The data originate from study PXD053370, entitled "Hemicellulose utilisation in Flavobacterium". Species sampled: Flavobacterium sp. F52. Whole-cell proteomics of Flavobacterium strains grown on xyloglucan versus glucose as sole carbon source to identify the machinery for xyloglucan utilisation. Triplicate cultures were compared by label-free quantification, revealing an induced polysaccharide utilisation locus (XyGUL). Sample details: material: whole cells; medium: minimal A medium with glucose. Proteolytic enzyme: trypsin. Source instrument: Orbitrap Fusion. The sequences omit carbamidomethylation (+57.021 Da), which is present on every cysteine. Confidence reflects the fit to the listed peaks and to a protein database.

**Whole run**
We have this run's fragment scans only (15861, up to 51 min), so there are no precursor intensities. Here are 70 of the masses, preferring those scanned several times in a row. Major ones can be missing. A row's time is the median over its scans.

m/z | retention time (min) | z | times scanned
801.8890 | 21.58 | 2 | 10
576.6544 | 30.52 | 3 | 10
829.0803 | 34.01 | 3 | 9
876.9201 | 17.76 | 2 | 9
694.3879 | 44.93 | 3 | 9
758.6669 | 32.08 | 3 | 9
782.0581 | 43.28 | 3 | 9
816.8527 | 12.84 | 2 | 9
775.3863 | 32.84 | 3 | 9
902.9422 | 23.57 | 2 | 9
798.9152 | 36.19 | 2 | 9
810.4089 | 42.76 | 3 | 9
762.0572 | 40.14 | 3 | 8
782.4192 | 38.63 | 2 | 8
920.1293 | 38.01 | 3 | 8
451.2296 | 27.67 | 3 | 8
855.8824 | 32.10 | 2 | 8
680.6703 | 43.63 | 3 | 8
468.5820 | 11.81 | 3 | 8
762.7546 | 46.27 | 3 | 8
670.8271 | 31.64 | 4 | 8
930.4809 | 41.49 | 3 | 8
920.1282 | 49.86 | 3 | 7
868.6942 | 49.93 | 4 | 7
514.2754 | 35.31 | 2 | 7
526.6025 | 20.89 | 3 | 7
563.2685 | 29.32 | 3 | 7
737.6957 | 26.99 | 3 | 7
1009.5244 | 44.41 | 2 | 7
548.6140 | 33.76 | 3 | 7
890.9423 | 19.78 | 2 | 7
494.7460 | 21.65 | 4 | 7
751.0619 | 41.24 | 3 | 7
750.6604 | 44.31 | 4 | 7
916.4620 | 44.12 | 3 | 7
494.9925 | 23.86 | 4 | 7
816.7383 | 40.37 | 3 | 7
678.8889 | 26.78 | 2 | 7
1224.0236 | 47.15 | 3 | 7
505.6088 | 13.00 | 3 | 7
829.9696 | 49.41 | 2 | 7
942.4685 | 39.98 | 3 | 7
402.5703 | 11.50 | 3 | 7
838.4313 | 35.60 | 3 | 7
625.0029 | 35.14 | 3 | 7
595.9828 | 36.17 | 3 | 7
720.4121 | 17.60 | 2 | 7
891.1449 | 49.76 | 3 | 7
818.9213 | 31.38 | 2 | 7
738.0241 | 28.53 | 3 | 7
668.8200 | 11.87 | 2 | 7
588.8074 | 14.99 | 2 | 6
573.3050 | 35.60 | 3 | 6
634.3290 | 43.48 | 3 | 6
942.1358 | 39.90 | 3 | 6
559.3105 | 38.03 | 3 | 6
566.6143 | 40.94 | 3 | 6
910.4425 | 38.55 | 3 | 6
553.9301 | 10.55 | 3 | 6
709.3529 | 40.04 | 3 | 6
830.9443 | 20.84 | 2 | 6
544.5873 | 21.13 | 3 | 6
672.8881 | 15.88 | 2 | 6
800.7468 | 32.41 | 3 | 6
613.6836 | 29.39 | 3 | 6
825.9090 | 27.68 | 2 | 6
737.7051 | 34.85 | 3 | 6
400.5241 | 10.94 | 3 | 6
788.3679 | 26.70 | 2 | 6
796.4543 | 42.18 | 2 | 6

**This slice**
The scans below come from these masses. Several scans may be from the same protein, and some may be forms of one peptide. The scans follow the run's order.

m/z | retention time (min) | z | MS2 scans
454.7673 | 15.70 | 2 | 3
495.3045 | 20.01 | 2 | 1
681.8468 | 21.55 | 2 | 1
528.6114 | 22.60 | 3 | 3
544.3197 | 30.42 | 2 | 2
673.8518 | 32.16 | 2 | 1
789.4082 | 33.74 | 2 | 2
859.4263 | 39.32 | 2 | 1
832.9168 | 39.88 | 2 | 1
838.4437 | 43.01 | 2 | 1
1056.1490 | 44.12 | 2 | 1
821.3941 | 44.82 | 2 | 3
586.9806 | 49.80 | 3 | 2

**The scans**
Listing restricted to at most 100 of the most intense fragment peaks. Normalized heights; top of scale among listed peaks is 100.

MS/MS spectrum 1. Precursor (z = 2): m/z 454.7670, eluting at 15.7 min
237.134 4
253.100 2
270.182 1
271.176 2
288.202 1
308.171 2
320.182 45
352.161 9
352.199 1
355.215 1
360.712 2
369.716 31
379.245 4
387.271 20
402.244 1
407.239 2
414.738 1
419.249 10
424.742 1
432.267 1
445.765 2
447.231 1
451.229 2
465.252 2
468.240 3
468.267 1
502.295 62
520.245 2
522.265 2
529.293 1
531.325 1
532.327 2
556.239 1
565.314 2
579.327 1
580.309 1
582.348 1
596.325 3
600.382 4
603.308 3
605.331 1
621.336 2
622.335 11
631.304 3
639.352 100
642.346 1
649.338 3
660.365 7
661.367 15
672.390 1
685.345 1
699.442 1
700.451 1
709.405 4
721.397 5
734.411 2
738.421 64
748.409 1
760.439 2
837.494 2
Candidates:
1. AVVHDVLR: 0.99
Ion assignments:
ion	m/z
internal VH	237.134
b3	270.182
y2-17	271.176
y2	288.202
y5^2+	320.182
internal VHD	352.161
y6-18^2+	360.712
y6^2+	369.716
a4	379.245
y3	387.271
b4	407.239
y7^2+	419.249
precursor-18^2+	445.765
internal VVHD	451.229
y4	502.295
b5	522.265
b6	621.336
y5-17	622.335
y5	639.352
y6-17	721.397
b7	734.411
y6	738.421
y7	837.494

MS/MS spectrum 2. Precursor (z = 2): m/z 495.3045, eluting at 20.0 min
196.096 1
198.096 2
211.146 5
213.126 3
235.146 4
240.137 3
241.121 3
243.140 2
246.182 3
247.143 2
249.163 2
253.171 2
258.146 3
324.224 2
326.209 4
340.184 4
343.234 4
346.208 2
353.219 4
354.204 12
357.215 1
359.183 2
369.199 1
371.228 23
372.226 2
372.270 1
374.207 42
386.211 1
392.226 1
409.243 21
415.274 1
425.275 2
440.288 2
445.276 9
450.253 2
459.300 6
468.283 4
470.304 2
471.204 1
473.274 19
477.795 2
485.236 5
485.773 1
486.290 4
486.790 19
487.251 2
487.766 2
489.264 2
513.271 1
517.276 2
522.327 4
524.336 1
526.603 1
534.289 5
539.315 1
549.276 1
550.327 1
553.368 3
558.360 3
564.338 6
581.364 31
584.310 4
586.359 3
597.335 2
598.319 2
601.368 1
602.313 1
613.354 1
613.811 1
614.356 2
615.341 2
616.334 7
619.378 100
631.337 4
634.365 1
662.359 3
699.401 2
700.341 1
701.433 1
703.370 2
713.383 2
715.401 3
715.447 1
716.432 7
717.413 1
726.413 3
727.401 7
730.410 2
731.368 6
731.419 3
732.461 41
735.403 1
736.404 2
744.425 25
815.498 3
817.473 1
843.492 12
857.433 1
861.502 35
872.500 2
Candidates:
1. KEIPLYVK: 0.99
Ion assignments:
ion	m/z
b2-18	240.137
b2-17	241.121
y2	246.182
b2	258.146
internal EIP	340.184
a3	343.234
b3-18	353.219
b3-17	354.204
b3	371.228
internal PLY	374.207
y3	409.243
a4	440.288
b4	468.283
internal PLYV	473.274
precursor-17^2+	486.790
y4	522.327
a5	553.368
b5-17	564.338
b5	581.364
y5	619.378
y6-17	715.447
a6	716.432
b6-18	726.413
b6-17	727.401
y6	732.461
b6	744.425
a7	815.498
b7	843.492
y7	861.502

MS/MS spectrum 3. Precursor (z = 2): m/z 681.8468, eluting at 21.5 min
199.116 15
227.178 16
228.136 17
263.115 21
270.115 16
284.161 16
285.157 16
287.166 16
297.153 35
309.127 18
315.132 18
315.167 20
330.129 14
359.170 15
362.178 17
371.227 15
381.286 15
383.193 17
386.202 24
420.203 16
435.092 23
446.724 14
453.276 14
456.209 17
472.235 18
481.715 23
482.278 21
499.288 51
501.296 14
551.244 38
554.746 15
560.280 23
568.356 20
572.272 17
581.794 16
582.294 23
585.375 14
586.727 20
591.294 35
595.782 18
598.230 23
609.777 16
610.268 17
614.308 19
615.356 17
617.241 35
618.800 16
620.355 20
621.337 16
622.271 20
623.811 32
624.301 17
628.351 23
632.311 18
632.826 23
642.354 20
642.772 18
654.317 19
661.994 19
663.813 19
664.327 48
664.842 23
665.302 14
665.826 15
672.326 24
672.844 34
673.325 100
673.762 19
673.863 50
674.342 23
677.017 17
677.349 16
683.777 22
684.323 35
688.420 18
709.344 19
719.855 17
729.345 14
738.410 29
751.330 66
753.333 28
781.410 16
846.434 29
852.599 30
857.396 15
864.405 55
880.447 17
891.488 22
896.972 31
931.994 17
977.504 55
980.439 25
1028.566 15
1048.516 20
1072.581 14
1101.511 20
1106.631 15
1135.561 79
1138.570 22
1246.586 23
Candidates:
1. VQSALLEAM[Oxidation]QEK: 0.99
Ion assignments:
ion	m/z
b2	228.136
a3	287.166
b3-18	297.153
b3	315.167
b4	386.202
b5	499.288
y4	551.244
y11-17^2+	623.811
y11^2+	632.311
precursor-18^2+	672.844
precursor-17^2+	673.325
y6	751.330
y7	864.405
y8	977.504
y9	1048.516
y10	1135.561
y11-17	1246.586

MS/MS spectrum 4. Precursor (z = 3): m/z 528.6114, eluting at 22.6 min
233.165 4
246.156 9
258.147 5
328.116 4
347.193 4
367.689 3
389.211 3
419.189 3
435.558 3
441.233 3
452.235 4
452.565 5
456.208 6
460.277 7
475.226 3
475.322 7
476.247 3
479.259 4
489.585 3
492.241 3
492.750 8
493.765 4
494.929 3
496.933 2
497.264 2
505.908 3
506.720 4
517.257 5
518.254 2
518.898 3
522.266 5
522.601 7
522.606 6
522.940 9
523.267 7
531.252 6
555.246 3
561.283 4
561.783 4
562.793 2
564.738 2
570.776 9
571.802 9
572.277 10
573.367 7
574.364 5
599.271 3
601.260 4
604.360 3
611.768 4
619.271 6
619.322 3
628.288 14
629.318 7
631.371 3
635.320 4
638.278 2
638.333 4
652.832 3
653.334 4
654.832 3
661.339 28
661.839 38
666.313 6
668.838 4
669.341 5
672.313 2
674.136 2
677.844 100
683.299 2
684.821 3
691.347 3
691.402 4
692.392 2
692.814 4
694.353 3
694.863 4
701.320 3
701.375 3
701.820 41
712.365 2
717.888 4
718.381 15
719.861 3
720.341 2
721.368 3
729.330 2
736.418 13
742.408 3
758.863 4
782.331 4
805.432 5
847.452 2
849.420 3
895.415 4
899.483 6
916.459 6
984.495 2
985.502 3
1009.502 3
Candidates:
1. TKPDDKYYLLAEK: 0.99
Ion assignments:
ion	m/z
y2-18	258.147
y3	347.193
y7-18^2+	441.233
y11^3+	452.235
y11^3+ M+1	452.565
internal KPDD	456.208
y4	460.277
y12^3+	494.929
precursor-18^3+	522.606
precursor-17^3+	522.940
b9^2+	562.793
y9^2+	571.802
y5	573.367
internal PDDKY	619.271
b10^2+	619.322
y10^2+	629.318
b11^2+	654.832
y11-18^2+	668.838
y11-17^2+	669.341
y11^2+	677.844
y6	736.418
internal PDDKYY	782.331
y7	899.483

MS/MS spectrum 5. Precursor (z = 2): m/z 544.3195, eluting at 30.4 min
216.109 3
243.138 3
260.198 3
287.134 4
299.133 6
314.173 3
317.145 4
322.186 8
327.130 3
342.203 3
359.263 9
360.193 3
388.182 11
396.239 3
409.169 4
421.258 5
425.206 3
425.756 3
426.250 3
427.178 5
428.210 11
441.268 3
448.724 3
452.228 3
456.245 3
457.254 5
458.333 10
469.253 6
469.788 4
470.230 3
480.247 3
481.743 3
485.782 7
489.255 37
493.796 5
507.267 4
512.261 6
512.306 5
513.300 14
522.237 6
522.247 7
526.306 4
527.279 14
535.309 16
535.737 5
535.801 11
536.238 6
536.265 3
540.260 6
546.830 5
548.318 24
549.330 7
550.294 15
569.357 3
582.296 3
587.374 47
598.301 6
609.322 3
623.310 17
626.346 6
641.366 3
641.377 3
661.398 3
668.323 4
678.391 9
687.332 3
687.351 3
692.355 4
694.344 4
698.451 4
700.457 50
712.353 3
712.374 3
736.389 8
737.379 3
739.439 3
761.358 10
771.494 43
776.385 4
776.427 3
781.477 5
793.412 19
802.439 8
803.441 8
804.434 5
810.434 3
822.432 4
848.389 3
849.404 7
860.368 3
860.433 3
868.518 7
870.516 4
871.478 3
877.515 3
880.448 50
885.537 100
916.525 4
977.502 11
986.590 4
Candidates:
1. TTNALEVVIK: 0.99
Ion assignments:
ion	m/z
y2	260.198
internal TNA	287.134
b3-18	299.133
b3	317.145
internal LEV	342.203
y3	359.263
b4	388.182
internal NALE	428.210
internal LEVV	441.268
y4	458.333
y9^2+	493.796
precursor-18^2+	535.309
precursor-17^2+	535.801
y5	587.374
y6	700.457
b7-17	712.353
y7	771.494
b8-18	810.434
y8-17	868.518
y8	885.537
y9	986.590

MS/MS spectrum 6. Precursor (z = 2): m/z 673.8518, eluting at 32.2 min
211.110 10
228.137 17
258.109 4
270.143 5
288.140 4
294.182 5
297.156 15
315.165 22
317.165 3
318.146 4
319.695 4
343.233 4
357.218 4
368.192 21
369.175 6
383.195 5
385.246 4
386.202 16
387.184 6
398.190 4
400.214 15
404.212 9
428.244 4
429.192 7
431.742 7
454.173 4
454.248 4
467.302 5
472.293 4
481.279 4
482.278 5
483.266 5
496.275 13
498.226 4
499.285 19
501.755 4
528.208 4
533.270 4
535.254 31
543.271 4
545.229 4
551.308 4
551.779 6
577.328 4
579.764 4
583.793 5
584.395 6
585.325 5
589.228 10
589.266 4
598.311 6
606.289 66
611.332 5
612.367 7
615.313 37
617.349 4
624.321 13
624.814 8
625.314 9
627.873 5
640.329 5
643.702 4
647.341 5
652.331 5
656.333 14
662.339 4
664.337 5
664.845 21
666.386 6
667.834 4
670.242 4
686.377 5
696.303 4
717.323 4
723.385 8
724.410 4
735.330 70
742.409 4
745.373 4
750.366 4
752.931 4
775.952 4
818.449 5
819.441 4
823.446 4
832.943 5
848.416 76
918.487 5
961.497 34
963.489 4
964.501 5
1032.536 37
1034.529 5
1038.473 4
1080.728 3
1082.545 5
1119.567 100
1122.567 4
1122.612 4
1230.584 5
Compared with scan 3, the neutral mass is about 15.99 Da lighter. Recurring here: that scan's b2, b3, b4 and b5. Shifted by that mass: that scan's y4 to 535.254, y6 to 735.330, y7 to 848.416, y8 to 961.497, y9 to 1032.536.
Candidates:
1. VQSALLEAMQEK: 0.99
Ion assignments:
ion	m/z
b2-17	211.110
b2	228.137
internal QE	258.109
b3-18	297.156
b3	315.165
b4-18	368.192
b4-17	369.175
internal SALL	385.246
b4	386.202
y3-17	387.184
y3	404.212
b5-18	481.279
b5	499.285
y4	535.254
y10-17^2+	551.779
y5-17	589.266
y5	606.289
b6	612.367
y11-18^2+	615.313
y11^2+	624.321
precursor-18^2+	664.845
y6-18	717.323
y6	735.330
y7	848.416
y8	961.497
y9	1032.536
y10	1119.567

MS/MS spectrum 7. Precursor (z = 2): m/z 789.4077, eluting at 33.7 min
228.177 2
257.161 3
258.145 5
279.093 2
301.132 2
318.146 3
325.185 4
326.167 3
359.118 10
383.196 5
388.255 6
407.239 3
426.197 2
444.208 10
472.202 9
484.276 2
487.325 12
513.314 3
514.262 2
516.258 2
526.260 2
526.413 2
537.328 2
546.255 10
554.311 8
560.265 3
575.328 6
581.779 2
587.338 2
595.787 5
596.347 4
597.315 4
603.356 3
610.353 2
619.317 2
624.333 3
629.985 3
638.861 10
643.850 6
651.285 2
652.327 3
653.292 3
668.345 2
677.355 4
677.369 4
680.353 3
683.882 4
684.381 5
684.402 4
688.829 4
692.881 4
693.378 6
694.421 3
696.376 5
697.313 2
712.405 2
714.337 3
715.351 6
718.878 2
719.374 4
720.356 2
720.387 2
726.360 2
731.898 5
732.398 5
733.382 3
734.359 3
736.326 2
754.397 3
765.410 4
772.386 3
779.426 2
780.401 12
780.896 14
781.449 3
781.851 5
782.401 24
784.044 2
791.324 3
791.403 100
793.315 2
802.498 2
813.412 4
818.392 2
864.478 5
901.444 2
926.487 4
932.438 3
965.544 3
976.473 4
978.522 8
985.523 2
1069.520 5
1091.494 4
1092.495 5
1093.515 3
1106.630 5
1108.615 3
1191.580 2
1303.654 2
Candidates:
1. DADGIKNVYDVLQK: 0.99
Ion assignments:
ion	m/z
y2-18	257.161
y2-17	258.145
b4	359.118
y3	388.255
a5	444.208
b5	472.202
y4	487.325
b10^2+	546.255
b11^2+	595.787
y10^2+	610.353
y11^2+	638.861
b12^2+	652.327
y12^2+	696.376
b7-17	697.313
b7	714.337
y13^2+	731.898
y13^2+ M+1	732.398
y6	765.410
precursor-18^2+	780.401
precursor-17^2+	780.896
b8	813.412
y7	864.478
b9	976.473
y8	978.522
b10	1091.494
b10 M+1	1092.495
y9	1106.630
b12	1303.654

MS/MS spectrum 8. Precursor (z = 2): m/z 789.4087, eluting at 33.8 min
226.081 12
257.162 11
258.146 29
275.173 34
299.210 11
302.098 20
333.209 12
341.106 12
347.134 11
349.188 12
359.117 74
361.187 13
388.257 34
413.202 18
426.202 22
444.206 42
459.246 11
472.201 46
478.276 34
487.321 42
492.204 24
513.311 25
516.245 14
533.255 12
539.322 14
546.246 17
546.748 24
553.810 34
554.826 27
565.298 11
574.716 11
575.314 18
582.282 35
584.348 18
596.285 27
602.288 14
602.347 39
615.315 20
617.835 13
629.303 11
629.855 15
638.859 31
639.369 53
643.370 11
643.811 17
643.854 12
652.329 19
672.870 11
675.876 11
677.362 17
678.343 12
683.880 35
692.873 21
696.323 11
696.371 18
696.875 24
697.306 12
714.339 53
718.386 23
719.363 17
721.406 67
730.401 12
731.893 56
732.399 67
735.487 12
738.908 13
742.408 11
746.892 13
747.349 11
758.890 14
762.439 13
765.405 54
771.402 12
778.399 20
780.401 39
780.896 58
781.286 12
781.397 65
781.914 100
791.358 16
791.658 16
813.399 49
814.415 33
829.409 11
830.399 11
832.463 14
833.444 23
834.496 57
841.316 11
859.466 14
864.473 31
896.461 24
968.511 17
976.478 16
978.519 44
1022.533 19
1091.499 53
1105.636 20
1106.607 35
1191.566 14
The same precursor as scan 7 and at about the same time. The peaks in common include scan 7's y4, y6, y7, y8, y9, y11^2+, y12^2+ and y13^2+.
Candidates:
1. DADGIKNVYDVLQK: 0.99
Ion assignments:
ion	m/z
y2-17	258.146
y2	275.173
b3	302.098
b4-18	341.106
b4	359.117
y3	388.257
a5	444.206
b5	472.201
y4	487.321
internal NVYD	492.204
b10^2+	546.246
y9^2+	553.810
b6-18	582.282
y5-18	584.348
y5	602.347
y11-18^2+	629.855
y11^2+	638.859
b12-17^2+	643.811
b12^2+	652.329
b7-18	696.323
y12^2+	696.371
y12^2+ M+1	696.875
b7-17	697.306
b7	714.339
y13^2+	731.893
y13^2+ M+1	732.399
y6	765.405
precursor-18^2+	780.401
precursor-17^2+	780.896
precursor-17^2+ M+1	781.397
b8	813.399
y7	864.473
b9	976.478
y8	978.519
b10	1091.499
y9	1106.607

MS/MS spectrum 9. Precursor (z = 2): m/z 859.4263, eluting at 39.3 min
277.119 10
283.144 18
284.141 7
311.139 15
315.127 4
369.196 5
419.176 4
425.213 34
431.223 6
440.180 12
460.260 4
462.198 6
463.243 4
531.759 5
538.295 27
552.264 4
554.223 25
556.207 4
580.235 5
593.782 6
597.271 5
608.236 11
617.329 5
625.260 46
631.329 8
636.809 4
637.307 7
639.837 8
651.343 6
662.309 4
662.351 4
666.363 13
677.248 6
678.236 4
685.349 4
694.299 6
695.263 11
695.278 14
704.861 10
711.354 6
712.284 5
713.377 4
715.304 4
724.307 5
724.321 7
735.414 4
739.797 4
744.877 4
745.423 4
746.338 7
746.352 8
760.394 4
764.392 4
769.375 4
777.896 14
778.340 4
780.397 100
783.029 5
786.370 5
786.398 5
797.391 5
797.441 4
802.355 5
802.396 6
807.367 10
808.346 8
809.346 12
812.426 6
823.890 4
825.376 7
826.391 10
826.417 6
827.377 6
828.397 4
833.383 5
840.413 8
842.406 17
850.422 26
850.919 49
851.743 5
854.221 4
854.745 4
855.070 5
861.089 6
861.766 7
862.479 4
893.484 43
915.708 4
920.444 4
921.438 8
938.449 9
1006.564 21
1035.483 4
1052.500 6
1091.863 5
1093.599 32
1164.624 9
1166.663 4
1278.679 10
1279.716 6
Candidates:
1. YFENASLLNQISYR: 0.99
Ion assignments:
ion	m/z
internal FE	277.119
a2	283.144
b2	311.139
internal ENA	315.127
y3	425.213
b3	440.180
internal FENA	462.198
y4	538.295
b4	554.223
b5-17	608.236
b5	625.260
y11-17^2+	631.329
y11^2+	639.837
y5	666.363
b6-17	695.263
b6	712.284
y13-17^2+	769.375
y13^2+	777.896
y6	780.397
b7-18	807.367
b7-17	808.346
b7	825.376
precursor-18^2+	850.422
precursor-17^2+	850.919
y7	893.484
b8-18	920.444
b8-17	921.438
b8	938.449
y8	1006.564
b9-17	1035.483
b9	1052.500
y9	1093.599
y10	1164.624
y11	1278.679

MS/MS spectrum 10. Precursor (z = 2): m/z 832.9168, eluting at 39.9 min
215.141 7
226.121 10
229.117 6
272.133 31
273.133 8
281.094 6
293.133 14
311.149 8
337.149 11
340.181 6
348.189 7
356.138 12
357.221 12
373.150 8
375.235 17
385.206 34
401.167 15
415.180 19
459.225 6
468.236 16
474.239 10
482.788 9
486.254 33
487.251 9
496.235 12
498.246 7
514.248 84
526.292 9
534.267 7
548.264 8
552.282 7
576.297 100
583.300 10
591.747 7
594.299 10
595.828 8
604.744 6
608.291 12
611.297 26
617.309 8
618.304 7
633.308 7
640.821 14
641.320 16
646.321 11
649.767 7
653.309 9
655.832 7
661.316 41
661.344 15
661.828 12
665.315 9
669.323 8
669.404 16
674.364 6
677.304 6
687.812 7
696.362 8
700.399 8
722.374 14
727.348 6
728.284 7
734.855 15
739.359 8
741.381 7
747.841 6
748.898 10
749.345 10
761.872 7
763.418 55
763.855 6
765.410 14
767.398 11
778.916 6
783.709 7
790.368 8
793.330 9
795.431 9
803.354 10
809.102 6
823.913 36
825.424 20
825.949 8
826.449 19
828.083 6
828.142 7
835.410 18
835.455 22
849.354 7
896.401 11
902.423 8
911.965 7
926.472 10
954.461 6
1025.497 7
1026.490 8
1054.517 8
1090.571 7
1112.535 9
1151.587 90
Candidates:
1. GVDLEPQYPCFIVK: 0.90
Ion assignments:
ion	m/z
b4	385.206
a5	486.254
b5-18	496.235
b5	514.248
y9^2+	576.297
b6	611.297
internal PCFIV	617.309
y10^2+	640.821
y10^2+ M+1	641.320
b7	739.359
y6	763.418
internal PQYPCF	793.330
precursor-18^2+	823.913
b8	902.423
y7	926.472
y9	1151.587

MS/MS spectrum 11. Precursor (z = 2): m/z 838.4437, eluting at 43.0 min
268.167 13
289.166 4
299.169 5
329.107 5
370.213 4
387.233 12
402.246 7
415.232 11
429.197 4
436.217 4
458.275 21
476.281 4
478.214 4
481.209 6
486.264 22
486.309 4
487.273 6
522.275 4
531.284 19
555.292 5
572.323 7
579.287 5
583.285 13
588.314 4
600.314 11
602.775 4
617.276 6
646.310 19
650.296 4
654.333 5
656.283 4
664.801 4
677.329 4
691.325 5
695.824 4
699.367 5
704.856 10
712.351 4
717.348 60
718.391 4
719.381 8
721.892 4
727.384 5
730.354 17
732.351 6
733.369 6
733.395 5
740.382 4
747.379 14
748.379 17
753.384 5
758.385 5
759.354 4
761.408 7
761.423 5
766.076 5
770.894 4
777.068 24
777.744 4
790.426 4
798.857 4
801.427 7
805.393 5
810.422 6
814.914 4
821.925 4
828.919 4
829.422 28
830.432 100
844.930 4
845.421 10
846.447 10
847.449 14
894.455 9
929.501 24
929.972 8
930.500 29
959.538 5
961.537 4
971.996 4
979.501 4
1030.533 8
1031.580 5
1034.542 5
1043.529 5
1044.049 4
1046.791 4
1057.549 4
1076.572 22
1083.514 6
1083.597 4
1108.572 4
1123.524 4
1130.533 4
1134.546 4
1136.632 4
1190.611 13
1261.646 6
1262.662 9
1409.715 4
Candidates:
1. GPIFANFVLADEINR: 0.99
Ion assignments:
ion	m/z
b3	268.167
y2	289.166
y3	402.246
b4	415.232
internal LADE	429.197
a5	458.275
b5	486.264
y4	531.284
b6-17	583.285
b6	600.314
y5	646.310
y12^2+	704.856
y6	717.348
a7	719.381
b7-17	730.354
b7	747.379
y13^2+	761.408
y14-17^2+	801.427
b8-17	829.422
y7	830.432
b8	846.447
y8	929.501
b9	959.538
y9	1076.572
y10	1190.611
y11	1261.646

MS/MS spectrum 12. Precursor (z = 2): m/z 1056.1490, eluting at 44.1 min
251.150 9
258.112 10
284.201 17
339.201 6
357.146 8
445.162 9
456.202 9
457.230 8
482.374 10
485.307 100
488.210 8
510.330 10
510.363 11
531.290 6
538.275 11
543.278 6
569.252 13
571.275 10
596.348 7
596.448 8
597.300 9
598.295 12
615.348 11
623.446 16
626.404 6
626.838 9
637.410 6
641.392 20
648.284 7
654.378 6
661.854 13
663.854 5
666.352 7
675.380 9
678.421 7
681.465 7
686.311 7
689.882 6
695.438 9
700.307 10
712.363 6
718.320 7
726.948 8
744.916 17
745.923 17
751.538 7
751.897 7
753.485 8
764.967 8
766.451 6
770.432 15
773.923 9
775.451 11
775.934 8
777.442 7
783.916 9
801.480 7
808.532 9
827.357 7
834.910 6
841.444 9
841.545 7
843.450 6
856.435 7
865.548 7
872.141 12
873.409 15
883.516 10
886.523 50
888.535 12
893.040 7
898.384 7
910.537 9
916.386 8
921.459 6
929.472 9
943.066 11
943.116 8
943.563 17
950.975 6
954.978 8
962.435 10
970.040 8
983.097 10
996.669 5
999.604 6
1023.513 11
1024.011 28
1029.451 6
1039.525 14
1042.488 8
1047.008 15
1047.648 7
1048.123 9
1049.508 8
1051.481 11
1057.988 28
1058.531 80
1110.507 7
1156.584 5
Candidates:
1. LLIGLLGQGHILLEGVPGLAK: 0.99
Ion assignments:
ion	m/z
internal PGLA	339.201
y5	485.307
b5	510.363
b6	623.446
y7	641.392
b14-18^2+	726.948
y8	770.432
y16^2+	801.480
b8	808.532
b9	865.548
y9	883.516
y18^2+	886.523
y19^2+	943.066
y19^2+ M+1	943.563
b20^2+	983.097
y20^2+	999.604
precursor-17^2+	1047.648

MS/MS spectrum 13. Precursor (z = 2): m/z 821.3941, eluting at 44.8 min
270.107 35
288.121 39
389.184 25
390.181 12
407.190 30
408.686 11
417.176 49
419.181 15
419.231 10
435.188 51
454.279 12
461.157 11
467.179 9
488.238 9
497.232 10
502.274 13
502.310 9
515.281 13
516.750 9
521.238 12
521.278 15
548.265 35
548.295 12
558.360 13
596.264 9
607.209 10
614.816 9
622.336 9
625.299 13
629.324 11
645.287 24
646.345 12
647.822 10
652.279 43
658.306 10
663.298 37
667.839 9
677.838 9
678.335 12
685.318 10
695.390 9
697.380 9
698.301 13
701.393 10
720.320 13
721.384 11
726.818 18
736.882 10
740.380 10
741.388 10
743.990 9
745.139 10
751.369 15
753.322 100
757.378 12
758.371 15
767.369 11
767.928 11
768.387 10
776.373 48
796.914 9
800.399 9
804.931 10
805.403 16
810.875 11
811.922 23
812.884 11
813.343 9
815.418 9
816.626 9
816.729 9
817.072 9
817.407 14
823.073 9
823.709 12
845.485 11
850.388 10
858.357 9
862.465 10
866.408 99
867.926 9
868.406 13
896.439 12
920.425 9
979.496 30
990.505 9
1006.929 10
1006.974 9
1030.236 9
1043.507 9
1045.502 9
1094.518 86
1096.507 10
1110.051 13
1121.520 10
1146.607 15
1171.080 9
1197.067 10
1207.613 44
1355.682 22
Candidates:
1. ESAFIDLLTMEMNK: 0.99
Ion assignments:
ion	m/z
b3-18	270.107
b3	288.121
a4	407.190
b4-18	417.176
internal SAFI	419.231
b4	435.188
y4	521.238
b5	548.265
b6-18	645.287
y5	652.279
b6	663.298
y11^2+	677.838
y11^2+ M+1	678.335
y6	753.322
b7-18	758.371
b7	776.373
precursor-17^2+	812.884
y7	866.408
y8	979.496
b9	990.505
y9	1094.518
y10	1207.613

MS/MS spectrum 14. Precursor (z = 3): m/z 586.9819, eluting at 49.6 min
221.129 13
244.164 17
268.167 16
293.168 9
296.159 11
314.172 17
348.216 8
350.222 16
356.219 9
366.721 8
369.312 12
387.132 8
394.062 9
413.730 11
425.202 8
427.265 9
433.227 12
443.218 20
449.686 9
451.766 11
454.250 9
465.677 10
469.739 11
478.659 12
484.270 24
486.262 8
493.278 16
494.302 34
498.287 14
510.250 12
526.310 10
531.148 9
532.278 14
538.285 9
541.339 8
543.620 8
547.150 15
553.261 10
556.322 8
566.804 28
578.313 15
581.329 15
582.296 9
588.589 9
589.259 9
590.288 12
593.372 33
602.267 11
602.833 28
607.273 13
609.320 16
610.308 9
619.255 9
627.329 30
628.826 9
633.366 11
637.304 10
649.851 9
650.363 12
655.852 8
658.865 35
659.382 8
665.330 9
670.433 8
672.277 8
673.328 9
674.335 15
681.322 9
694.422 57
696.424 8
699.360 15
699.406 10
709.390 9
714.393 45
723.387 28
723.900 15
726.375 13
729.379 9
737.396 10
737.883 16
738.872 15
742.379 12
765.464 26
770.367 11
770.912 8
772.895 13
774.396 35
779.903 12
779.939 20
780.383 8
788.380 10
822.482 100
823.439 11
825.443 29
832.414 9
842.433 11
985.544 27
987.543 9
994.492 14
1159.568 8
Candidates:
1. EAIELAFYGATVIHPK: 0.99
Ion assignments:
ion	m/z
y2	244.164
b3-18	296.159
b3	314.172
internal IEL	356.219
b4-18	425.202
b4	443.218
y9-18^2+	484.270
y9^2+	493.278
y4	494.302
b5-18	538.285
y10^2+	566.804
y5	593.372
b6-18	609.320
b6	627.329
y12-17^2+	650.363
y12^2+	658.865
y6	694.422
y13-18^2+	714.393
y13^2+	723.387
y7	765.464
b7	774.396
y14^2+	779.939
y8	822.482
y9	985.544
b9	994.492

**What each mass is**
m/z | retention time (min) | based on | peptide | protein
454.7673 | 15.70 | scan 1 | AVVHDVLR | ATPase (A0A1G5CLH1)
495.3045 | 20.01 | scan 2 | KEIPLYVK | Aspartokinase (A0A444W0M8)
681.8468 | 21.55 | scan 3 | VQSALLEAM[Oxidation]QEK | ATPase (A0A1G5CLH1)
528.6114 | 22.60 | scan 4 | TKPDDKYYLLAEK | -
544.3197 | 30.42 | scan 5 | TTNALEVVIK | Aspartokinase (A0A444W0M8)
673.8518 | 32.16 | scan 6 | VQSALLEAMQEK | ATPase (A0A1G5CLH1)
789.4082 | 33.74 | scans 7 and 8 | DADGIKNVYDVLQK | Aspartokinase (A0A444W0M8)
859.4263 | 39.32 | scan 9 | YFENASLLNQISYR | Aspartokinase (A0A444W0M8)
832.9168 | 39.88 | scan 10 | GVDLEPQYPCFIVK | Aspartokinase (A0A444W0M8)
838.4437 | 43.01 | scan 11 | GPIFANFVLADEINR | ATPase (A0A1G5CLH1)
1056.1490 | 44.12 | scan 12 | LLIGLLGQGHILLEGVPGLAK | ATPase (A0A1G5CLH1)
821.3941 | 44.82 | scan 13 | ESAFIDLLTMEMNK | ATPase (A0A1G5CLH1)
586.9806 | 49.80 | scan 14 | EAIELAFYGATVIHPK | Aspartokinase (A0A444W0M8)

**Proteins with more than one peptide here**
- Scans 1, 3, 6, 11, 12 and 13: 5 peptides of ATPase (BB050_01846, A0A1G5CLH1, Flavobacterium anhuiense). These scans cover residues 20-33, 45-65, 112-126, 131-142 and 297-304 of its 334 residues.
- Scans 2, 5, 7, 8, 9, 10 and 14: 6 peptides of Aspartokinase (NU08_1546, A0A444W0M8, Flavobacterium anhuiense). These scans cover residues 13-26, 42-51, 232-261, 269-276 and 291-304 of its 419 residues.